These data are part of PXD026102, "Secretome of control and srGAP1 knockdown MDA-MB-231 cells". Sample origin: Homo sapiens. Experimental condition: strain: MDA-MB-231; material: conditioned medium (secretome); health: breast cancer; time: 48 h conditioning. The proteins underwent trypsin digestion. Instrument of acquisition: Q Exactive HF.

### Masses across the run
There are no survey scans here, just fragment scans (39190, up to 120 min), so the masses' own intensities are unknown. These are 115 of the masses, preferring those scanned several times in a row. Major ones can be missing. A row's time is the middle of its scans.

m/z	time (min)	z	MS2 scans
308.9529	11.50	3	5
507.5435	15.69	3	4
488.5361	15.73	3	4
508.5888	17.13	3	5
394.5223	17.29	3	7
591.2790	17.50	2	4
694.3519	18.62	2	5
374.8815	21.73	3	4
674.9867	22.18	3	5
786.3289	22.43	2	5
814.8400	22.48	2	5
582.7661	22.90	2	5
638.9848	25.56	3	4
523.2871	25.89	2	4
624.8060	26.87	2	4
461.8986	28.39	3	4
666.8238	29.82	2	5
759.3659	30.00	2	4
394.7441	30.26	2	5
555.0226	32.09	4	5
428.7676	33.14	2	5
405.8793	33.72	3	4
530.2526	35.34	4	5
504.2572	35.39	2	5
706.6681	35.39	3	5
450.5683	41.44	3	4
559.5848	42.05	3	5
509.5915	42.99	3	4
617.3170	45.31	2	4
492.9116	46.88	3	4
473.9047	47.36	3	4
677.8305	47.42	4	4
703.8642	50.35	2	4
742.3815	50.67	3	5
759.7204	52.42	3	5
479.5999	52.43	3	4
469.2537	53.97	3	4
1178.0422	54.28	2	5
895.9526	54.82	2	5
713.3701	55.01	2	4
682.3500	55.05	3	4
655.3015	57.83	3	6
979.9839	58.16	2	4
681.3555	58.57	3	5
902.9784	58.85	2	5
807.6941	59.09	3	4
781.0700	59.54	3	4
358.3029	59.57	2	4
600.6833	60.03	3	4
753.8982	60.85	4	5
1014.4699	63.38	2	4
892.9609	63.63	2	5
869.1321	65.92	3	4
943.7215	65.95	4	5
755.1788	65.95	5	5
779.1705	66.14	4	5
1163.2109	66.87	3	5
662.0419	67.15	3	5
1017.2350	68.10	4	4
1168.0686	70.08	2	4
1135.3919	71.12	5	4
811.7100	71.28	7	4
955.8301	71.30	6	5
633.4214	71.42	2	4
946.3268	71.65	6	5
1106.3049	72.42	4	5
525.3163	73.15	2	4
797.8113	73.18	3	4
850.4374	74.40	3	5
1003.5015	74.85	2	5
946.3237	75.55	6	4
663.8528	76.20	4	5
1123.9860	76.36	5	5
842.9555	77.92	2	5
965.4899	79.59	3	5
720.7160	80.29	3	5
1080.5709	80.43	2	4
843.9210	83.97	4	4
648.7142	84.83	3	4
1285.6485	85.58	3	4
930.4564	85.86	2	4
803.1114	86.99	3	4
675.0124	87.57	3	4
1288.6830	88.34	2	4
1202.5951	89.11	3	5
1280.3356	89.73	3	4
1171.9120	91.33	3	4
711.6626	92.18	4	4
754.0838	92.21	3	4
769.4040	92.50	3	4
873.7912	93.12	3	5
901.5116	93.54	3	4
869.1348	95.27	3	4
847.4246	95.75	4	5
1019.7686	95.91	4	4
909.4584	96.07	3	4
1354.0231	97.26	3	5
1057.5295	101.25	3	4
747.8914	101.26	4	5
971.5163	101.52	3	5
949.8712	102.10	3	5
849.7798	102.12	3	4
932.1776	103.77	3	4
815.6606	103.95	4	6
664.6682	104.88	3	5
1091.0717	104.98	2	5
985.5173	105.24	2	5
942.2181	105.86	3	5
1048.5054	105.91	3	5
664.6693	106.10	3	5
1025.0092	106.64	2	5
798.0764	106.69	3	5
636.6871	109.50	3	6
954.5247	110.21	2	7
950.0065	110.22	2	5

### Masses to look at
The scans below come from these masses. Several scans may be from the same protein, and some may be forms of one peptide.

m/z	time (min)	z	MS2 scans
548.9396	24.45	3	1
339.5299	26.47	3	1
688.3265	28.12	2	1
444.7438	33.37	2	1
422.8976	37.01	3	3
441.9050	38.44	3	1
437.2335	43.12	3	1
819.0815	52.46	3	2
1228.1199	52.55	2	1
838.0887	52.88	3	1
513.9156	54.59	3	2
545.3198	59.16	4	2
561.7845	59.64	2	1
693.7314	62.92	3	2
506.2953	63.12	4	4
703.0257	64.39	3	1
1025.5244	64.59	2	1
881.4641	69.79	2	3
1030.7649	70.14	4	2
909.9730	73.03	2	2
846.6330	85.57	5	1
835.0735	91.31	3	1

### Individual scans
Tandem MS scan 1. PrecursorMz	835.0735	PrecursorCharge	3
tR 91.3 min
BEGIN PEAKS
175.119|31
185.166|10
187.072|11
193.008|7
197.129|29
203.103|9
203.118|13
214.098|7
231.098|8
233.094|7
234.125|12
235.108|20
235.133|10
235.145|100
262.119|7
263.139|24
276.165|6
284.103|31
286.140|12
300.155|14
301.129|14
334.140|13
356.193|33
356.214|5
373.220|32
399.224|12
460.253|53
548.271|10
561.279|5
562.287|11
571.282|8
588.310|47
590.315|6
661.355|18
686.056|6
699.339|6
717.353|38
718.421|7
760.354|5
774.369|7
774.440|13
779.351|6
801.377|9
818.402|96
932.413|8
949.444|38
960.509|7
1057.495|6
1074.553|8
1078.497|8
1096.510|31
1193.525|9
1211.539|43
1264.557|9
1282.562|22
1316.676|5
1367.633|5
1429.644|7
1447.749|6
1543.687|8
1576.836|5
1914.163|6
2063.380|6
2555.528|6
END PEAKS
What each peak is: a2 = 235.145; y7 = 818.402; y4 = 460.253; y5 = 588.310; y10 = 1211.539; y8 = 949.444; y6 = 717.353; y3-NH3 = 356.193; y3 = 373.220; y9 = 1096.510; y1 = 175.119; b2 = 263.139; b6 = 661.355; int WN = 301.129; int GEL = 300.155; b7 = 774.440; int FAD = 334.140; int NF-CO = 234.125; int VGE = 286.140; int VGEL = 399.224; int GE = 187.072; b5 = 548.271; int TE-CO = 203.103; y11-H2O = 1264.557; y10-H2O = 1193.525; y7-NH3 = 801.377; y9-H2O = 1078.497; int TE = 231.098; y5-NH3 = 571.282; y8-NH3 = 932.413; y13 = 1543.687; b9 = 1074.553; y12 = 1429.644; int NF = 262.119; int MT = 233.094; y2 = 276.165; y6-H2O = 699.339; int IWNF = 561.279
Interpretation: YVVGELIWNFADFMTEQSPTR
Match confidence: confident
Source protein: Beta-glucuronidase (GUSB, P08236)

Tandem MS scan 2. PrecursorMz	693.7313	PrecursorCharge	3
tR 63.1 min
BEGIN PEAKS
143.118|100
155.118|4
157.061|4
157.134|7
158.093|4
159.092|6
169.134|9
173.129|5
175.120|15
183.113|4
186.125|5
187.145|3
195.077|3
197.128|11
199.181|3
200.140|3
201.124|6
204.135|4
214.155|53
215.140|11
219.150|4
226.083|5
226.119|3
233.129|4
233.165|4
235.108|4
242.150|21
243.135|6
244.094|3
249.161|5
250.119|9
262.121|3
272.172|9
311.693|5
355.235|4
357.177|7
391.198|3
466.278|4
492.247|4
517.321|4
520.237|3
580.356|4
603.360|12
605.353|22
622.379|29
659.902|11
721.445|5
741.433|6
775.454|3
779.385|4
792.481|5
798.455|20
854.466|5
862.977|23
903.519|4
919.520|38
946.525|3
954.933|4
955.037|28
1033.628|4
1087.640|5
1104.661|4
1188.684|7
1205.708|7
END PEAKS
What each peak is: a1 = 143.118; a2 = 214.155; y16^2 = 919.520; y5 = 622.379; y17^2 = 955.037; y15^2 = 862.977; y5-NH3 = 605.353; b2 = 242.150; y14^2 = 798.455; y1 = 175.120; y11^2 = 603.360; int VP = 197.128; y12^2 = 659.902; int IT = 215.140; y2 = 272.172; int VP-CO = 169.134; y11-NH3 = 1188.684; y11 = 1205.708; int LEN = 357.177; y13^2 = 741.433; int LE = 243.135; y7 = 792.481; y5^2 = 311.693; y15-NH3^2 = 854.466; y6 = 721.445; y10-NH3 = 1087.640; int EN-H2O = 226.083; y9^2 = 517.321; y8-NH3 = 903.519; b3 = 355.235; y9 = 1033.628; int NYIT = 492.247; y10 = 1104.661; y1-NH3 = 158.093; int EN = 244.094; int IT-CO = 187.145; y17-NH3^2 = 946.525; int LENY = 520.237; y7-NH3 = 775.454; int NYI = 391.198
Interpretation: [Carbamidomethyl]-LALENYITALQAVPPRPR
Match confidence: fairly confident
Source protein: Amyloid-beta precursor protein (APP, P05067)

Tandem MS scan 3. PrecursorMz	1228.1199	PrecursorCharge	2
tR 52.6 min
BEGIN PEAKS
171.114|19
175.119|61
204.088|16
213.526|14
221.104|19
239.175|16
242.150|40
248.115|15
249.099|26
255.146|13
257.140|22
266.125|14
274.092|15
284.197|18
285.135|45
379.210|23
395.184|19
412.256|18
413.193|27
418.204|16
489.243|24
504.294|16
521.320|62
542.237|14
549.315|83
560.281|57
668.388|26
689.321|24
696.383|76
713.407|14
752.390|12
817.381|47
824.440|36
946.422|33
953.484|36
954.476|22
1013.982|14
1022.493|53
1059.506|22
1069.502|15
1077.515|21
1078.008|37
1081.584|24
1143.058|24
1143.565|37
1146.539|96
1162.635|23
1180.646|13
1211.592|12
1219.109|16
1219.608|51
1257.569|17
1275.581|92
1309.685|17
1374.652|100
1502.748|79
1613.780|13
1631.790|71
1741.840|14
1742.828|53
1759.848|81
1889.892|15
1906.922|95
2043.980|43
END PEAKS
What each peak is: y12 = 1374.652; y10 = 1146.539; y16 = 1906.922; y11 = 1275.581; b5 = 549.315; y15 = 1759.848; y13 = 1502.748; b6 = 696.383; y14 = 1631.790; a5 = 521.320; y1 = 175.119; y5 = 560.281; y15-NH3 = 1742.828; y17^2 = 1022.493; parent-NH3^2 = 1219.608; y7 = 817.381; int HF = 285.135; y17 = 2043.980; int IQ = 242.150; y19^2 M+1 = 1143.565; y18-NH3^2 = 1078.008; b7 = 824.440; b8 = 953.484; y8 = 946.422; int QHF = 413.193; a6 = 668.388; y19^2 = 1143.058; b9 = 1081.584; y6 = 689.321; y4 = 489.243; int IQH = 379.210; b10-H2O = 1162.635; y9 = 1059.506; int HF-CO = 257.140; y18-H2O^2 = 1077.515; b2 = 171.114; b3 = 284.197; b4 = 412.256; y11-H2O = 1257.569; b11 = 1309.685; parent-H2O^2 = 1219.109; y3 = 418.204; y16-NH3 = 1889.892; int HFQE = 542.237; y17-NH3^2 = 1013.982; y15-H2O = 1741.840; int QH = 266.125; b10 = 1180.646; y14-H2O = 1613.780
Interpretation: AVIQHFQEKVESLEQEAANER
Match confidence: confident
Source protein: Amyloid-beta precursor protein (APP, P05067)

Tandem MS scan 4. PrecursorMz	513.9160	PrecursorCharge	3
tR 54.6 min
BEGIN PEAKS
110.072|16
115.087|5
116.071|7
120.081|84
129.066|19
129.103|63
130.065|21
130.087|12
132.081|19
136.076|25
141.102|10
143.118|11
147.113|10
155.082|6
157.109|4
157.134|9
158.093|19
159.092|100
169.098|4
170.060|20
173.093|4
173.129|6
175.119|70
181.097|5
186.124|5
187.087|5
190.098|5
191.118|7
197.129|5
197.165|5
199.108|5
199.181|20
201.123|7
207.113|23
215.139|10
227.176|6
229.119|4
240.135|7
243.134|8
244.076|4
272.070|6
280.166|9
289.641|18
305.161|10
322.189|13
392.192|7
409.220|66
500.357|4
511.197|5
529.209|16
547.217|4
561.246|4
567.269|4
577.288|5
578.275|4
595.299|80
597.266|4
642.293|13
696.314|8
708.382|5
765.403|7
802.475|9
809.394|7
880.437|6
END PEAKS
What each peak is: imm W = 159.092; imm F = 120.081; y4 = 595.299; y1 = 175.119; y3 = 409.220; y1-NH3 = 158.093; y4-NH3^2 = 289.641; b4-H2O = 529.209; b5-H2O = 642.293; y2 = 322.189; int EL-CO = 215.139; y2-NH3 = 305.161; int EL = 243.134; y6 = 765.403; y3-NH3 = 392.192; int LD-CO = 201.123; b2-H2O = 272.070; y7 = 880.437; y4-H2O = 577.288; y5 = 708.382; int LD = 229.119; y4-NH3 = 578.275; b4 = 547.217; y1-H2O = 157.109
Interpretation: EC[Carbamidomethyl]KELDGLWSFR
Match confidence: confident
Source protein: Beta-glucuronidase (GUSB, P08236)

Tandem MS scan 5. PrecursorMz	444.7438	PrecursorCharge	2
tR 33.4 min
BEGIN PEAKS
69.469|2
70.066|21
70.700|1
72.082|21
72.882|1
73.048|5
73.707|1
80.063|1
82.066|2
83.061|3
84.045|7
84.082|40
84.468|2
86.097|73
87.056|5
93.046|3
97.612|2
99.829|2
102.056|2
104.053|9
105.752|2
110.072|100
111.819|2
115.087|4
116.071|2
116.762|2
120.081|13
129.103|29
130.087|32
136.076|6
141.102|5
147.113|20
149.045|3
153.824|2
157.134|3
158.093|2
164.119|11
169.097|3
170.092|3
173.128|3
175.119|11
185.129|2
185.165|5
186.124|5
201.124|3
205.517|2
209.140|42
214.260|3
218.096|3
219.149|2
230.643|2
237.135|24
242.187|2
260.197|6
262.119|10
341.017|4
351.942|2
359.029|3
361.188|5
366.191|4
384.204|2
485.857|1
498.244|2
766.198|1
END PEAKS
What each peak is: imm H = 110.072; imm L/I = 86.097; a2 = 209.140; imm K-NH3 = 84.082; y1-NH3 = 130.087; y1-H2O = 129.103; b2 = 237.135; imm V = 72.082; y1 = 147.113; imm F = 120.081; int FN = 262.119; imm M = 104.053; y2 = 260.197; imm N = 87.056; int VFN = 361.188; b3-H2O = 366.191; b3 = 384.204; y2-H2O = 242.187; b4 = 498.244
Interpretation: HVFNMLK
Match confidence: fairly confident
Source protein: Amyloid-beta precursor protein (APP, P05067)

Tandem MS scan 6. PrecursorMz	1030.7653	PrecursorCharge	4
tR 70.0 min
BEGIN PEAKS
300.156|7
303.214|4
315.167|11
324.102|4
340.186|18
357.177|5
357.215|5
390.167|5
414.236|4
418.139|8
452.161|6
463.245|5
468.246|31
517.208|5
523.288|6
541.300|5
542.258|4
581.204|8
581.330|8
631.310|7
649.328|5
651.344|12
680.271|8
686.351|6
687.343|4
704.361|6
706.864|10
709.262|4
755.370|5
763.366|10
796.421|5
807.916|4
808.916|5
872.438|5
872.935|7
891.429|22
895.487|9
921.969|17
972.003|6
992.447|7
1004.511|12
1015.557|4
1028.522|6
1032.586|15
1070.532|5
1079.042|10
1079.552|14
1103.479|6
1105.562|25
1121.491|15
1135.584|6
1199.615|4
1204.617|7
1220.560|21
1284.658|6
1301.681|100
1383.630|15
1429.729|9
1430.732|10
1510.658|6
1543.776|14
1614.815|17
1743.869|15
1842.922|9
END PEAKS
What each peak is: y10 = 1301.681; int PELQ = 468.246; y8 = 1105.562; y6 = 891.429; b10 = 1220.560; int PEL = 340.186; y15^2 = 921.969; y13 = 1614.815; y14 = 1743.869; b11 = 1383.630; b9 = 1121.491; y18^2 M+1 = 1079.552; y12 = 1543.776; y10^2 = 651.344; y7 = 1004.511; int TNV = 315.167; y11-NH3^2 = 706.864; y5 = 763.366; y11 M+1 = 1430.732; y18^2 = 1079.042; y15 = 1842.922; y11 = 1429.729; int C[Carbamidomethyl]QE = 418.139; int YC[Carbamidomethyl]QE = 581.204; int PELQI = 581.330; y9 = 1204.617; b3 = 300.156; y4-H2O = 631.310; y14^2 M+1 = 872.935; b8 = 992.447; b9-H2O = 1103.479; y19^2 = 1135.584; b6 = 704.361; y17^2 = 1028.522; b5-H2O = 523.288; y10-NH3 = 1284.658; b6-H2O = 686.351; int QYC[Carbamidomethyl] = 452.161; int YPE = 390.167; int C[Carbamidomethyl]QEV = 517.208; y4 = 649.328; y3 = 463.245; b5 = 541.300; y14^2 = 872.438; y18-NH3^2 = 1070.532; int QEV = 357.177; int YC[Carbamidomethyl] = 324.102; y2 = 303.214; b6-NH3 = 687.343; y13^2 = 807.916; y20^2 = 1199.615; int TNVV = 414.236
Interpretation: EGILQYC[Carbamidomethyl]QEVYPELQITNVVEANQPVTIQNWC[Carbamidomethyl]KR
Match confidence: confident
Source protein: Amyloid-beta precursor protein (APP, P05067)

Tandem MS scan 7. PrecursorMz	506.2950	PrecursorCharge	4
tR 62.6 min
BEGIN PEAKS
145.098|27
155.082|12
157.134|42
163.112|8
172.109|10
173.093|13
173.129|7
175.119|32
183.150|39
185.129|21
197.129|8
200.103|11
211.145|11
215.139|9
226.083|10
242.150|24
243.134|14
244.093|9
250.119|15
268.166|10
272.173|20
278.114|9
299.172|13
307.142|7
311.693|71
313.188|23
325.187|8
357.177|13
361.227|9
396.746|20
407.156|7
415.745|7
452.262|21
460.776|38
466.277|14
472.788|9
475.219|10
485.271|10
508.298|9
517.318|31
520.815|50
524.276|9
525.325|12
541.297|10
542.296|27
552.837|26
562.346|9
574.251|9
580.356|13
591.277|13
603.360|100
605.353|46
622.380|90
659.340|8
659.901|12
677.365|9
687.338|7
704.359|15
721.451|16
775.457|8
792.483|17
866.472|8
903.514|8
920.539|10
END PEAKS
Compared with scan 2, the neutral mass is about 57.02 Da lighter. The peaks in common include scan 2's y2, y5, y5^2, y6, y7, y9^2, y11^2 and y12^2. Moved by the same mass: that scan's b2 to 185.129.
What each peak is: y11^2 = 603.360; y5 = 622.380; y5^2 = 311.693; y5-NH3 = 605.353; a2 = 157.134; y8^2 = 460.776; y1 = 175.119; y9^2 = 517.318; int TA-CO = 145.098; y10^2 = 552.837; int LQ = 242.150; int ALQ = 313.188; b2 = 185.129; y8-NH3^2 = 452.262; y7^2 = 396.746; y2 = 272.173; y7 = 792.483; y6 = 721.451; b6 = 704.359; int NY-CO = 250.119; int LE = 243.134; int LEN = 357.177; int QAV = 299.172; int TA = 173.093; y12^2 = 659.901; y4 = 525.325; int TA-H2O = 155.082; int QA = 200.103; y8 = 920.539; b5 = 541.297; int AVP = 268.166; int QA-CO = 172.109; int EN-H2O = 226.083; int IT = 215.139; int NY = 278.114; y4-NH3 = 508.298; int EN = 244.093; y6^2 = 361.227; b5-NH3 = 524.276; y8-NH3 = 903.514; int VP = 197.129; y7-NH3 = 775.457; b6-NH3 = 687.338; int ENY = 407.156
Interpretation: LALENYITALQAVPPRPR
Match confidence: confident
Source protein: Amyloid-beta precursor protein (APP, P05067)

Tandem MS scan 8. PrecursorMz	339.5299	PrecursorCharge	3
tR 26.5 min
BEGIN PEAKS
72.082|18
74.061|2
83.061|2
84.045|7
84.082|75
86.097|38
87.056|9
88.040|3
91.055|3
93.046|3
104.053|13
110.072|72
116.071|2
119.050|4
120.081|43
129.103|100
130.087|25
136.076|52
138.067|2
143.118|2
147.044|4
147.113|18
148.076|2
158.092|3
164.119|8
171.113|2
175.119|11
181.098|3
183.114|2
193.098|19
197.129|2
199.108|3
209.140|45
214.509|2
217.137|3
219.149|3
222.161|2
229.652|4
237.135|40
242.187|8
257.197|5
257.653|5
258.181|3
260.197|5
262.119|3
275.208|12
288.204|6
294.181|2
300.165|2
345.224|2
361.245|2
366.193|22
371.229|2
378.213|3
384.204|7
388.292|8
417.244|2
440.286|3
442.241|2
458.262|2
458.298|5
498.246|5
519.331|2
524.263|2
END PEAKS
Against scan 5, the neutral mass is about 128.09 Da heavier. Recurring here: that scan's b2, b3, b4 and y1. Shifted by that mass: scan 5's y2 to 388.292 (y3 here).
What each peak is: y1-H2O = 129.103; imm K-NH3 = 84.082; imm H = 110.072; a2 = 209.140; imm F = 120.081; b2 = 237.135; imm L/I = 86.097; y1-NH3 = 130.087; b3-H2O = 366.193; y1 = 147.113; imm V = 72.082; imm M = 104.053; y2 = 275.208; imm N = 87.056; int LK = 242.187; y3 = 388.292; b3 = 384.204; b4 = 498.246; y2-H2O = 257.197; y2-NH3 = 258.181; int FN = 262.119; y1^2 = 74.061; y4 = 519.331
Interpretation: HVFNMLKK
Match confidence: confident
Source protein: Amyloid-beta precursor protein (APP, P05067)

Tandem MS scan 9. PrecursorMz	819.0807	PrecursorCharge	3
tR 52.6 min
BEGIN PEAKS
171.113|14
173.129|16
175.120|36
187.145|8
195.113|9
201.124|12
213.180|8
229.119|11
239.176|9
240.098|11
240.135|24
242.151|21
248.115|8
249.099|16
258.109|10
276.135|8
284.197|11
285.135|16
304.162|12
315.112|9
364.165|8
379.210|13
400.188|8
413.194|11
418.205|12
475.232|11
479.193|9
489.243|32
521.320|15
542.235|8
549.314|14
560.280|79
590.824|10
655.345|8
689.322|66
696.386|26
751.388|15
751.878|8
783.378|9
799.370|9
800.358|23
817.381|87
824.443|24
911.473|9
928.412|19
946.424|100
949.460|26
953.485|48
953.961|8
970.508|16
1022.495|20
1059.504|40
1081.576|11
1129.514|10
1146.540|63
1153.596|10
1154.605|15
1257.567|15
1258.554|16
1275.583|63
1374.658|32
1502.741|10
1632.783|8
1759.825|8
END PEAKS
Same neutral mass as scan 3, in a different charge state and at about the same time. Recurring here: that scan's y7, y8, y9, y10, y11, y12, y13 and y17^2.
What each peak is: y8 = 946.424; y7 = 817.381; y5 = 560.280; y6 = 689.322; y10 = 1146.540; y11 = 1275.583; b8 = 953.485; y9 = 1059.504; y1 = 175.120; y4 = 489.243; y12 = 1374.658; b6 = 696.386; b7 = 824.443; y7-NH3 = 800.358; int IQ = 242.151; y17^2 = 1022.495; y8-H2O = 928.412; int HF = 285.135; int SL-CO = 173.129; y11-NH3 = 1258.554; a5 = 521.320; y11-H2O = 1257.567; b5 = 549.314; b2 = 171.113; int IQH = 379.210; y3 = 418.205; int SL = 201.124; y2 = 304.162; int VE = 229.119; b3 = 284.197; b9 = 1081.576; int QHF = 413.194; int QE-H2O = 240.098; int QE = 258.109; y13 = 1502.741; y10-NH3 = 1129.514; b10^2 = 590.824; y7-H2O = 799.370; y16^2 = 953.961; int FQ = 276.135; b11^2 = 655.345; int HFQE = 542.235; y13^2 = 751.878
Interpretation: AVIQHFQEKVESLEQEAANER
Match confidence: confident
Source protein: Amyloid-beta precursor protein (APP, P05067)

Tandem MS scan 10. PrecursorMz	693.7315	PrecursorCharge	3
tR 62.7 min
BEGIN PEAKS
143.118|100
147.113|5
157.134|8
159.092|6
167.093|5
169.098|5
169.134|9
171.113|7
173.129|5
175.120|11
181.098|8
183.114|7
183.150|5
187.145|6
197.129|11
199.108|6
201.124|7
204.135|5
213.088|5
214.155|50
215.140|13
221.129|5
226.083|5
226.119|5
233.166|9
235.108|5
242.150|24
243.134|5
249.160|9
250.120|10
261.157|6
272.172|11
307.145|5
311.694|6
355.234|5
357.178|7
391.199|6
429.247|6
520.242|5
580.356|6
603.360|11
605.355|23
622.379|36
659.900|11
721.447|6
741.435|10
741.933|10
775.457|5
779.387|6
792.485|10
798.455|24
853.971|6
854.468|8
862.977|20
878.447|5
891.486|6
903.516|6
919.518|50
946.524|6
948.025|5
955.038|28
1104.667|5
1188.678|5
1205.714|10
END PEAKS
Same precursor as scan 2 and at about the same time. Recurring here: scan 2's y11, y11^2, y12^2, y13^2, y14^2, y15^2, y16^2 and y17^2.
What each peak is: a1 = 143.118; a2 = 214.155; y16^2 = 919.518; y5 = 622.379; y17^2 = 955.038; b2 = 242.150; y14^2 = 798.455; y5-NH3 = 605.355; y15^2 = 862.977; int IT = 215.140; y11^2 = 603.360; y12^2 = 659.900; y1 = 175.120; y2 = 272.172; int VP = 197.129; y13^2 M+1 = 741.933; y11 = 1205.714; y13^2 = 741.435; y7 = 792.485; int VP-CO = 169.134; y15-NH3^2 = 854.468; int LEN = 357.178; b1 = 171.113; y6 = 721.447; int IT-CO = 187.145; y15-H2O^2 = 853.971; int NYI = 391.199; y5^2 = 311.694; y8-NH3 = 903.516; y17-NH3^2 = 946.524; y7-NH3 = 775.457; y11-NH3 = 1188.678; int LENY = 520.242; b3 = 355.234; int LE = 243.134; y10 = 1104.667
Interpretation: [Carbamidomethyl]-LALENYITALQAVPPRPR
Match confidence: fairly confident
Source protein: Amyloid-beta precursor protein (APP, P05067)

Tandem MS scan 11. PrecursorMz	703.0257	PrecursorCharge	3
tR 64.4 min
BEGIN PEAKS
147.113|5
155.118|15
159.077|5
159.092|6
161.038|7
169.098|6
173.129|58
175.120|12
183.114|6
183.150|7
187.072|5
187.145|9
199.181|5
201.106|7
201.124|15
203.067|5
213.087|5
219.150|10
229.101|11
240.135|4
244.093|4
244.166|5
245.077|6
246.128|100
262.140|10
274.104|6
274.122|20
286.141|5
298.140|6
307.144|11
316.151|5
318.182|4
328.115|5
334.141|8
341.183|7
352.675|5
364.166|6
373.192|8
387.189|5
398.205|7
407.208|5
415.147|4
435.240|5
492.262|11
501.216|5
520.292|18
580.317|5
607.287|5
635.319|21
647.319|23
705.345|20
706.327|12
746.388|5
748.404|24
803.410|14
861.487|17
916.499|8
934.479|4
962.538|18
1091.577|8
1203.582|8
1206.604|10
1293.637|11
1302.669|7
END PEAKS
What each peak is: a2 = 246.128; b2 = 274.122; y6 = 803.410; b6 = 706.327; y3 = 492.262; y2 = 307.144; int GEF = 334.141; y7 = 916.499; b3 = 373.192; int PDK[Carbamidomethyl] = 398.205; y11 = 1302.669; int SDA = 274.104; y4 = 607.287; y5^2 = 352.675; y1 = 147.113; int VGE = 286.141; int SDAL = 387.189
Interpretation: C[Carbamidomethyl]LVGEFVSDALLVPDK[Carbamidomethyl]C[Carbamidomethyl]K
Match confidence: tentative
Alternative assignments: C[Carbamidomethyl]LVGEFVSDALLVPD[Carbamidomethyl]KC[Carbamidomethyl]K (doubtful)
Source protein: Amyloid-beta precursor protein (APP, P05067), if the peptide is right

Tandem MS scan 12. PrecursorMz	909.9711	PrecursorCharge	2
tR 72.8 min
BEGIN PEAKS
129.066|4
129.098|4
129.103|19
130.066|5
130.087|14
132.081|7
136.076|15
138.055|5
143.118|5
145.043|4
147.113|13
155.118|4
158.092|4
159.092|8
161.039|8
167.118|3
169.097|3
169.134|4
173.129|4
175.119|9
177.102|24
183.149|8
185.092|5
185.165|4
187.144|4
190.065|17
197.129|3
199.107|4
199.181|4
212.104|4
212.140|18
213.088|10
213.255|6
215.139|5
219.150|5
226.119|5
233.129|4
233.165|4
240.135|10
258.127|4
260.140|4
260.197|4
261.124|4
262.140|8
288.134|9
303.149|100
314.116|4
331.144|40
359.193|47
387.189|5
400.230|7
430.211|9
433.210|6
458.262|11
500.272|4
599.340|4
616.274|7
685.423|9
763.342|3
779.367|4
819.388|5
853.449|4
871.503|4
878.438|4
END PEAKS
What each peak is: a2 = 303.149; y3 = 359.193; b2 = 331.144; y1-H2O = 129.103; a1 = 190.065; y1-NH3 = 130.087; y1 = 147.113; y4 = 458.262; int PD = 213.088; b3 = 430.211; y2 = 262.140; b5 = 616.274; int VGEF = 433.210; int SDAL = 387.189; int PD-CO = 185.092; int VP-CO = 169.134; b6 = 763.342; int VP = 197.129
Interpretation: [Carbamidomethyl]-C[Carbamidomethyl]LVGEFVSDALLVPDK
Match confidence: leaning
Source protein: Amyloid-beta precursor protein (APP, P05067), if the peptide is right

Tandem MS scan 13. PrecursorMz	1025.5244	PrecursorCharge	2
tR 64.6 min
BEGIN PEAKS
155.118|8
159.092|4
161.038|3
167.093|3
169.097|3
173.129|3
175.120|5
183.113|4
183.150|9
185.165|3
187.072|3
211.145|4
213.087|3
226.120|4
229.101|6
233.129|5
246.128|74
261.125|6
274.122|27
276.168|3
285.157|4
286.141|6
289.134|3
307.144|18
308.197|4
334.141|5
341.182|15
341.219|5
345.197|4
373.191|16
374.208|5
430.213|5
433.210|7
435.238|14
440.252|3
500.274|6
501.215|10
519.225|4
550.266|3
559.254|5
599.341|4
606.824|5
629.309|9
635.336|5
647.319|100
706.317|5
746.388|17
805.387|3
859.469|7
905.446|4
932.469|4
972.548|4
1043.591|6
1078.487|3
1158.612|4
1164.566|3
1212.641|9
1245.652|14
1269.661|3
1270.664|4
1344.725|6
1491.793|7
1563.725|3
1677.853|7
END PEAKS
What each peak is: y5 = 647.319; a2 = 246.128; b2 = 274.122; y2 = 307.144; y6 = 746.388; b3 = 373.191; int PDK = 341.182; y3 = 435.238; y11 = 1245.652; int PDKC[Carbamidomethyl] = 501.215; y5-H2O = 629.309; y13 = 1491.793; y15 = 1677.853; y7 = 859.469; int VGEF = 433.210; y12 = 1344.725; int VGE = 286.141; y9 = 1043.591; b6 = 706.317; b5 = 559.254; int GEF = 334.141; b4 = 430.213; y10 = 1158.612; a3 = 345.197; y8 = 972.548; y4 = 550.266; y2-H2O = 289.134; int PD = 213.087; b7 = 805.387; int VPDK = 440.252; int GE = 187.072; b10 = 1078.487
Interpretation: C[Carbamidomethyl]LVGEFVSDALLVPDKC[Carbamidomethyl]K
Match confidence: confident
Source protein: Amyloid-beta precursor protein (APP, P05067)

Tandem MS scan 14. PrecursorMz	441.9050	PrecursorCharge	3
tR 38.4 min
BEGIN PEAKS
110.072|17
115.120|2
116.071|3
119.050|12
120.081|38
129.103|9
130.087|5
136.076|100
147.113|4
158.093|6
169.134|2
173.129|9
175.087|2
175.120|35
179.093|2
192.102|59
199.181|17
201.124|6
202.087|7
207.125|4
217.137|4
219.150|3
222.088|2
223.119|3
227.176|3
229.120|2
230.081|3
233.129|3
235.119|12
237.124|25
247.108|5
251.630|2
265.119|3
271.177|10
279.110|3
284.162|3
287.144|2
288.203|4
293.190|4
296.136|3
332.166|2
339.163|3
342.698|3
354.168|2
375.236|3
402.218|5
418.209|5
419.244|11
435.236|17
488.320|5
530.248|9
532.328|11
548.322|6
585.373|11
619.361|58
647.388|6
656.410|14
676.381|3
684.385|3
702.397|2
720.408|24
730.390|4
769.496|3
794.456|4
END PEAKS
What each peak is: imm Y = 136.076; imm F = 120.081; y1 = 175.120; imm H = 110.072; y3 = 435.236; b4 = 530.248; y1-NH3 = 158.093; y5 = 647.388; y4 = 548.322; y3-NH3 = 418.209; y6 = 794.456; b2 = 296.136; b5^2 = 339.163
Interpretation: TH[Carbamidomethyl]PHFVIPYR
Match confidence: tentative
Alternative assignments: [Carbamidomethyl]-THPHFVIPYR (doubtful)
Source protein: Amyloid-beta precursor protein (APP, P05067), if the peptide is right

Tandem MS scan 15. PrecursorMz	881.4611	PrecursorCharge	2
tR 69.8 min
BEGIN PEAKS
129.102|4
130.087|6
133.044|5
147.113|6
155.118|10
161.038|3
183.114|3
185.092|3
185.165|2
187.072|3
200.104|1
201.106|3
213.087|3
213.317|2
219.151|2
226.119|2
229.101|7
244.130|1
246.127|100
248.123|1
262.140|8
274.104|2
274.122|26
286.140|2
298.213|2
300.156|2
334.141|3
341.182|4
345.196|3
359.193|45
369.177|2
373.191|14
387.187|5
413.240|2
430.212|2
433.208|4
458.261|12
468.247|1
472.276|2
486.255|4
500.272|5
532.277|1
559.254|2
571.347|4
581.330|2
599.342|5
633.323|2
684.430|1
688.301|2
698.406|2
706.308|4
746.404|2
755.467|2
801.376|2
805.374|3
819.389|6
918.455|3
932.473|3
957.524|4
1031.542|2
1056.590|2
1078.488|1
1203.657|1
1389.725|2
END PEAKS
Relative to scan 13, this peptide measures about 288.13 Da lighter. The peaks in common include that scan's b2, b3, b4, b5 and b10. Shifted by that mass: scan 13's y3 to 147.113 (y1 here), y4 to 262.140 (y2 here), y5 to 359.193 (y3 here), y6 to 458.261 (y4 here), y7 to 571.347 (y5 here).
What each peak is: a2 = 246.127; y3 = 359.193; b2 = 274.122; b3 = 373.191; y4 = 458.261; y2 = 262.140; y1 = 147.113; y1-NH3 = 130.087; int SDAL = 387.187; a1 = 133.044; int VGEF = 433.208; y9 = 957.524; y3-H2O = 341.182; y5 = 571.347; y1-H2O = 129.102; int GEF = 334.141; int PD = 213.087; int PD-CO = 185.092; a3 = 345.196; int GE = 187.072; int SDA = 274.104; y13 = 1389.725; int VGE = 286.140; y7 = 755.467; b5 = 559.254; int DALL = 413.240; b4 = 430.212; int DAL = 300.156; int ALL = 298.213; y10 = 1056.590; y6 = 684.430; y11 = 1203.657; b10 = 1078.488; y2-H2O = 244.130
Interpretation: C[Carbamidomethyl]LVGEFVSDALLVPDK
Match confidence: confident
Source protein: Amyloid-beta precursor protein (APP, P05067)

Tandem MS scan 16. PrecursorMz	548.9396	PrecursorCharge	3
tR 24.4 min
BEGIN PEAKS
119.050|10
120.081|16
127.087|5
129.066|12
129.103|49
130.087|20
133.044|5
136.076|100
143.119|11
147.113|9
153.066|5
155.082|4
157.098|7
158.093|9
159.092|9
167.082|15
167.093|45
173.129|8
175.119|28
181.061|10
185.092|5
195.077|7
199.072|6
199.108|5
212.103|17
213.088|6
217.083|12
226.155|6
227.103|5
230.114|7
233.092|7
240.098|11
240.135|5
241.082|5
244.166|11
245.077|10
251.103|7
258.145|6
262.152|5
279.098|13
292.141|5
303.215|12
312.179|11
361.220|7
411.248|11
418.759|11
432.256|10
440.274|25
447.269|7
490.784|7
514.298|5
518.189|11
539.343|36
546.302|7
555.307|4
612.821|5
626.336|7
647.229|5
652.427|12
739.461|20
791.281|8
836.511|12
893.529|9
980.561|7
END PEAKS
What each peak is: imm Y = 136.076; y1-H2O = 129.103; y4 = 539.343; y3 = 440.274; y1-NH3 = 130.087; y6 = 739.461; int PS-H2O = 167.082; int YD = 279.098; y7 = 836.511; y2 = 303.215; int ES = 217.083; y5 = 652.427; b4-H2O = 518.189; y7^2 = 418.759; b2-H2O = 240.098; int DE = 245.077; y1 = 147.113; y8 = 893.529; b7-H2O = 791.281; y9 = 980.561; y9^2 = 490.784; int YD-CO = 251.103; y8^2 = 447.269; y10-H2O^2 = 546.302; int PS-CO = 157.098; a2 = 230.114; int ES-H2O = 199.072; int GP-CO = 127.087; int PS = 185.092; b5-H2O = 647.229; b2-NH3 = 241.082; y11^2 = 612.821; y10^2 = 555.307; int GP = 155.082
Interpretation: QEYDESGPSIVHRK
Match confidence: confident
Source protein: Actin, cytoplasmic 2 (ACTG1, P63261) (or a close relative)

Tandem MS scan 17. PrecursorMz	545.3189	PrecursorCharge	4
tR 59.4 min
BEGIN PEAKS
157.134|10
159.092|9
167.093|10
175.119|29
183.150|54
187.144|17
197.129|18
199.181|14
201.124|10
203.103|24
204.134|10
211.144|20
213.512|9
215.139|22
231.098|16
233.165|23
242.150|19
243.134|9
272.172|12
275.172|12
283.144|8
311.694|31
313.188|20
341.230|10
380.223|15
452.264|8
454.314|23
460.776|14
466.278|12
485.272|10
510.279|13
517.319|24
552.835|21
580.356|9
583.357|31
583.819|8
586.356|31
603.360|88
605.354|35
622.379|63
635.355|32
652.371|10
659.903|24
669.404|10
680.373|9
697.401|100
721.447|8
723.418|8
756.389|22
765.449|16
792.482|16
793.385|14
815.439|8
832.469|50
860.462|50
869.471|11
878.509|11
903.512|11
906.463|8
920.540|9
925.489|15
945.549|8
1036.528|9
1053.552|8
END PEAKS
Against scan 10, this peptide measures about 99.07 Da heavier. The peaks in common include that scan's y1, y2, y5, y5^2, y6, y7, y11^2 and y12^2. Shifted by that mass: that scan's b2 to 341.230 (b3 here), b3 to 454.314 (b4 here).
What each peak is: b6 = 697.401; y11^2 = 603.360; y5 = 622.379; a7 = 832.469; b7 = 860.462; y5-NH3 = 605.354; b5 = 583.357; y5^2 = 311.694; y1 = 175.119; y9^2 = 517.319; y12^2 = 659.903; b4 = 454.314; int IT = 215.139; y10^2 = 552.835; int ALQ = 313.188; int LQ = 242.150; int VP = 197.129; int IT-CO = 187.144; y7 = 792.482; y8^2 = 460.776; y2 = 272.172; y8-NH3 = 903.512; a6 = 669.404; b3 = 341.230; int LE = 243.134; y8 = 920.540; b6-NH3 = 680.373; y8-NH3^2 = 452.264; y6 = 721.447
Interpretation: RLALENYITALQAVPPRPR
Match confidence: confident
Source protein: Amyloid-beta precursor protein (APP, P05067)

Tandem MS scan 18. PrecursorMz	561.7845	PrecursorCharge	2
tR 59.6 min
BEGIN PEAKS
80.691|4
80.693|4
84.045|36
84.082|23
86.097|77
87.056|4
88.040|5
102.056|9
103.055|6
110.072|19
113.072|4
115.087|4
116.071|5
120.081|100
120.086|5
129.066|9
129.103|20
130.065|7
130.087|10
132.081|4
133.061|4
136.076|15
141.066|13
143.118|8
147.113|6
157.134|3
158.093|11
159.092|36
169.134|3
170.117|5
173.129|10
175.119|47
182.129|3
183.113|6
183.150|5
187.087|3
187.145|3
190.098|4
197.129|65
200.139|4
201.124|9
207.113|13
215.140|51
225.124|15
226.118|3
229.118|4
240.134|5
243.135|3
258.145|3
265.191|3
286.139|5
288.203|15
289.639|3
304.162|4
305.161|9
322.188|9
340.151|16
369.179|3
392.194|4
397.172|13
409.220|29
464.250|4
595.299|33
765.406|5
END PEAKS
Against scan 4, this peptide measures about 417.17 Da lighter. Recurring here: that scan's y1, y2, y3, y4 and y6.
What each peak is: imm F = 120.081; imm L/I = 86.097; a2 = 215.140; y1 = 175.119; imm W = 159.092; imm E-H2O = 84.045; y4 = 595.299; y3 = 409.220; b3-H2O = 340.151; b2-H2O = 225.124; b4-H2O = 397.172; y1-NH3 = 158.093; y2 = 322.188; y2-NH3 = 305.161; a1 = 102.056; int LD-CO = 201.124; y6 = 765.406; imm D = 88.040; int LDG = 286.139; y3-NH3 = 392.194; int LD = 229.118; b2 = 243.135; y4-NH3^2 = 289.639
Interpretation: ELDGLWSFR
Match confidence: confident
Source protein: Beta-glucuronidase (GUSB, P08236)

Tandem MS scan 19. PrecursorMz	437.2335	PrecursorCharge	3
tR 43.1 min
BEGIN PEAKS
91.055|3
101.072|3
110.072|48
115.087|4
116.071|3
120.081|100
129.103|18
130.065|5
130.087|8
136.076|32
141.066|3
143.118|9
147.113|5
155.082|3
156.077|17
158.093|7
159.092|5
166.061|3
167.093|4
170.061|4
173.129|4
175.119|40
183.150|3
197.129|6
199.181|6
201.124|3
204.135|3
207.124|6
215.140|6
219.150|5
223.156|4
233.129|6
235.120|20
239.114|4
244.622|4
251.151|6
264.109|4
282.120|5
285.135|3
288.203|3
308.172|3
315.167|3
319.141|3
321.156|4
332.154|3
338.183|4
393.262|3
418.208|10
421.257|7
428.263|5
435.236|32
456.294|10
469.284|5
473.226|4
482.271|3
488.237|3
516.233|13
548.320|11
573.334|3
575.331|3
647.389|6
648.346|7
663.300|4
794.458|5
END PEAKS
What each peak is: imm F = 120.081; imm H = 110.072; y1 = 175.119; y3 = 435.236; imm Y = 136.076; int HP = 235.120; b4 = 516.233; y4 = 548.320; y3-NH3 = 418.208; y1-NH3 = 158.093; y5 = 647.389; int HP-CO = 207.124; b2 = 282.120; y6 = 794.458; y2 = 338.183; b2-H2O = 264.109; b5 = 663.300; y2-NH3 = 321.156; b5^2 = 332.154; a4 = 488.237; int HF = 285.135
Interpretation: [Carbamyl]-THPHFVIPYR
Match confidence: fairly confident
Source protein: Amyloid-beta precursor protein (APP, P05067)

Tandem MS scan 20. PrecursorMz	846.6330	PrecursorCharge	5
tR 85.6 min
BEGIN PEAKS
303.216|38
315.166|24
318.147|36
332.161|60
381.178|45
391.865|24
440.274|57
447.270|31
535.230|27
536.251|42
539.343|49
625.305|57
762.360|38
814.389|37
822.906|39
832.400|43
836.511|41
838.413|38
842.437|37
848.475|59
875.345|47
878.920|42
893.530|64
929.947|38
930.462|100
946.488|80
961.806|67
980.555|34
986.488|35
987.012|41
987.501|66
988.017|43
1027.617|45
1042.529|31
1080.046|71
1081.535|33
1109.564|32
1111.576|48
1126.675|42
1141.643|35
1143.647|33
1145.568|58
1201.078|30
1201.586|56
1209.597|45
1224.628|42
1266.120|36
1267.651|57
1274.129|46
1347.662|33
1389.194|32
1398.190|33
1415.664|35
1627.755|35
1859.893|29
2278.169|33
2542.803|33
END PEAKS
Against scan 16, this peptide measures about 2584.33 Da heavier. The peaks in common include that scan's y2, y3, y4, y7, y8, y8^2 and y9.
What each peak is: y16^2 = 930.462; y18^2 = 1080.046; y8 = 893.530; b3-H2O = 332.161; y19^2 = 1145.568; y3 = 440.274; y20-NH3^2 M+1 = 1201.586; y4 = 539.343; y21^2 = 1274.129; y20^2 = 1209.597; b8-H2O = 832.400; y11 = 1224.628; b4 = 536.251; y17^2 = 987.012; y7 = 836.511; y14^2 = 822.906; y2 = 303.216; y14-NH3^2 = 814.389; y14-NH3 = 1627.755; y9 = 980.555; y22^2 = 1347.662; y23^2 = 1398.190; y23-H2O^2 = 1389.194; y8^2 = 447.270; y20-NH3^2 = 1201.078; y16 = 1859.893; int IGGS = 315.166
Interpretation: YSVWIGGSILASLSTFQ[Deamidated]QMWISKQEYDESGPSIVHRK
Match confidence: leaning
Alternative assignments: YSVWIGGSILASLSTFQQMWISKQEYDESGPSIVHRK at M+1 (doubtful); YSVWIGGSILASLSTFQQ[Deamidated]MWISKQEYDESGPSIVHRK (doubtful)
Source protein: Actin, cytoplasmic 2 (ACTG1, P63261) (or a close relative)

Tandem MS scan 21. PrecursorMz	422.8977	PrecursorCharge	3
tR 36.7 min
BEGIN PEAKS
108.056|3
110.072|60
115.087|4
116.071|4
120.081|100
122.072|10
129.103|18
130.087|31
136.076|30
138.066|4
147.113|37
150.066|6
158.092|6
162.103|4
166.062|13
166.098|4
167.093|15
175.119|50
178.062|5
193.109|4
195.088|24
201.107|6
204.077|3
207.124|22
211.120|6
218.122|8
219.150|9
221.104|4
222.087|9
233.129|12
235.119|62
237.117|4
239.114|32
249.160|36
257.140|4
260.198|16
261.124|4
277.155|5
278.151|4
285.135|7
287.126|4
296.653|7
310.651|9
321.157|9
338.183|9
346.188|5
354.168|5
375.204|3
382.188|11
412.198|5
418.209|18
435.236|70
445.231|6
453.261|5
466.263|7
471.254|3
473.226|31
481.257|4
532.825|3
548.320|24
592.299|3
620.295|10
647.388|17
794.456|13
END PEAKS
Compared with scan 19, the neutral mass is about 43.01 Da lighter. Shared peaks include scan 19's y1, y2, y3, y4, y5 and y6. Shifted by that mass, divided by the ion's charge: scan 19's b2 to 239.114, b4 to 473.226, b5 to 620.295, b5^2 to 310.651.
What each peak is: imm F = 120.081; y3 = 435.236; int HP = 235.119; imm H = 110.072; y1 = 175.119; b2 = 239.114; b4 = 473.226; imm Y = 136.076; y4 = 548.320; int HP-CO = 207.124; y3-NH3 = 418.209; y5 = 647.388; y6 = 794.456; int PY-CO = 233.129; int PHF = 382.188; b5 = 620.295; y2 = 338.183; b5^2 = 310.651; y2-NH3 = 321.157; y3^2 = 218.122; int HF = 285.135; y7^2 = 466.263; y1-NH3 = 158.092; a4 = 445.231; a2 = 211.120; int PHFV = 481.257; int PY = 261.124; b2-H2O = 221.104; b4^2 = 237.117; int HF-CO = 257.140; a5 = 592.299
Interpretation: THPHFVIPYR
Match confidence: confident
Source protein: Amyloid-beta precursor protein (APP, P05067)

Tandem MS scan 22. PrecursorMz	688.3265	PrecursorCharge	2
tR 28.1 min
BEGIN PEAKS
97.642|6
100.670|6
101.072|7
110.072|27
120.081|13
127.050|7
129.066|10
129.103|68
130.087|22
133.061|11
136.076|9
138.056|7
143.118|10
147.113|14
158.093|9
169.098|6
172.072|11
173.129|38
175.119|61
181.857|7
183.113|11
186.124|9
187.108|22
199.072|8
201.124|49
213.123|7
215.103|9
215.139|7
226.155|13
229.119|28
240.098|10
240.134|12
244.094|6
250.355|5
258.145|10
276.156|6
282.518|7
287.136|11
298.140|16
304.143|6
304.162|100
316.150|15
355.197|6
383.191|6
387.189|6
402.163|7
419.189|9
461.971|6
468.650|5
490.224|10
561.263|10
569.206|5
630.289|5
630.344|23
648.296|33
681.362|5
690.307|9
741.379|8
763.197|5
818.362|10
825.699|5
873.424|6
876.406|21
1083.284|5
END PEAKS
What each peak is: y2 = 304.162; y1 = 175.119; a2 = 201.124; b2 = 229.119; b3-H2O = 298.140; b3 = 316.150; y2-NH3 = 287.136; y7 = 818.362; y5 = 561.263; y4 = 490.224; y3 = 419.189; y1-NH3 = 158.093; y6 = 690.307; y3-NH3 = 402.163; imm Q = 101.072
Interpretation: VESLEQEAAN[Deamidated]ER
Match confidence: confident
Source protein: Amyloid-beta precursor protein (APP, P05067)

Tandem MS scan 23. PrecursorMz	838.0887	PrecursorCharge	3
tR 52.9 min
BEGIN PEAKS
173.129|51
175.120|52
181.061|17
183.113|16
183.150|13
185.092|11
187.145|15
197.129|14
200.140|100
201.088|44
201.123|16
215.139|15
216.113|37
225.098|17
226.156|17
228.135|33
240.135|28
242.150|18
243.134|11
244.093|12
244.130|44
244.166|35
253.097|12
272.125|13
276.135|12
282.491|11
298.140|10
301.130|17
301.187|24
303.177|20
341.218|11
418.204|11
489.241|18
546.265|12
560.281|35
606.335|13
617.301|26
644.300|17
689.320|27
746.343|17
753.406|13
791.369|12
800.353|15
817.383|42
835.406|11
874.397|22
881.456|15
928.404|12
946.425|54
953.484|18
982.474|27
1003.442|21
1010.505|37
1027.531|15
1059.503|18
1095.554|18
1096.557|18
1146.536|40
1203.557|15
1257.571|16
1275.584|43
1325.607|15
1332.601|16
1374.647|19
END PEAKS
Compared with scan 3, the neutral mass is about 57.02 Da heavier. Shared peaks include that scan's y5, y6, y7, y8, y9, y10, y11 and y12. Shifted by that mass: that scan's b2 to 228.135, b3 to 341.218, b5 to 606.335, b6 to 753.406, b7 to 881.456.
What each peak is: a2 = 200.140; y8 = 946.425; y1 = 175.120; int SL-CO = 173.129; int EA = 201.088; y11 = 1275.584; y7 = 817.383; y10 = 1146.536; b8 = 1010.505; y5 = 560.281; b2 = 228.135; y6 = 689.320; y12 = 1374.647; int IQ = 242.150; y4 = 489.241; y9 = 1059.503; y11-H2O = 1257.571; int SL-H2O = 183.113; int SL = 201.123; b7 = 881.456; int LE-CO = 215.139; y7-NH3 = 800.353; b5 = 606.335; b6 = 753.406; int EAA = 272.125; y8-H2O = 928.404; int FQ = 276.135; int NE = 244.093; int LE = 243.134; y3 = 418.204; b3 = 341.218
Interpretation: [Carbamidomethyl]-AVIQHFQEKVESLEQEAANER
Match confidence: leaning
Source protein: Amyloid-beta precursor protein (APP, P05067), if the peptide is right

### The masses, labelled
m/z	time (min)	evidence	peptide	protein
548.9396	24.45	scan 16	QEYDESGPSIVHRK	ACTG1 (or a close relative)
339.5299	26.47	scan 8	HVFNMLKK	APP
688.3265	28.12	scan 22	VESLEQEAAN[Deamidated]ER	APP
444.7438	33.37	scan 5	HVFNMLK	APP
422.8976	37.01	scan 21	THPHFVIPYR	APP
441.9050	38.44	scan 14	TH[Carbamidomethyl]PHFVIPYR (uncertain)	APP, if the peptide is right
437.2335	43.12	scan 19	[Carbamyl]-THPHFVIPYR	APP
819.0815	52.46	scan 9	AVIQHFQEKVESLEQEAANER	APP
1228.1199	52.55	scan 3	AVIQHFQEKVESLEQEAANER	APP
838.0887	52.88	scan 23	[Carbamidomethyl]-AVIQHFQEKVESLEQEAANER (uncertain)	APP, if the peptide is right
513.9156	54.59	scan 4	EC[Carbamidomethyl]KELDGLWSFR	GUSB
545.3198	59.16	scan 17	RLALENYITALQAVPPRPR	APP
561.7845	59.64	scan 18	ELDGLWSFR	GUSB
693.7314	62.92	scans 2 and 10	[Carbamidomethyl]-LALENYITALQAVPPRPR	APP
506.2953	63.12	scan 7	LALENYITALQAVPPRPR	APP
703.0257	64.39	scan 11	C[Carbamidomethyl]LVGEFVSDALLVPDK[Carbamidomethyl]C[Carbamidomethyl]K (only a guess)	APP, if the peptide is right
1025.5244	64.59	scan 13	C[Carbamidomethyl]LVGEFVSDALLVPDKC[Carbamidomethyl]K	APP
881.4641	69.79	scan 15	C[Carbamidomethyl]LVGEFVSDALLVPDK	APP
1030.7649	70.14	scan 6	EGILQYC[Carbamidomethyl]QEVYPELQITNVVEANQPVTIQNWC[Carbamidomethyl]KR	APP
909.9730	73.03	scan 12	[Carbamidomethyl]-C[Carbamidomethyl]LVGEFVSDALLVPDK (uncertain)	APP, if the peptide is right
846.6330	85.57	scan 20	YSVWIGGSILASLSTFQ[Deamidated]QMWISKQEYDESGPSIVHRK (modification uncertain)	ACTG1 (or a close relative)
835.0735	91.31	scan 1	YVVGELIWNFADFMTEQSPTR	GUSB

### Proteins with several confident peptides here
- Scans 1, 4 and 18: 3 peptides of Beta-glucuronidase (GUSB, P08236). These scans cover residues 37-48 and 580-600 of its 651 residues.
- Scans 2, 3, 5, 6, 7, 8, 9, 10, 13, 15, 17, 19, 21 and 22: 10 peptides of Amyloid-beta precursor protein (APP, P05067). These scans cover residues 67-100, 107-134, 430-450 and 470-496 of its 770 residues. Scans 11, 12, 14 and 23 may belong here too.
- Scans 16 and 20: 2 peptides of Actin, cytoplasmic 2 (ACTG1, P63261). These scans cover residues 337-373 of its 375 residues. Each could also come from a close relative.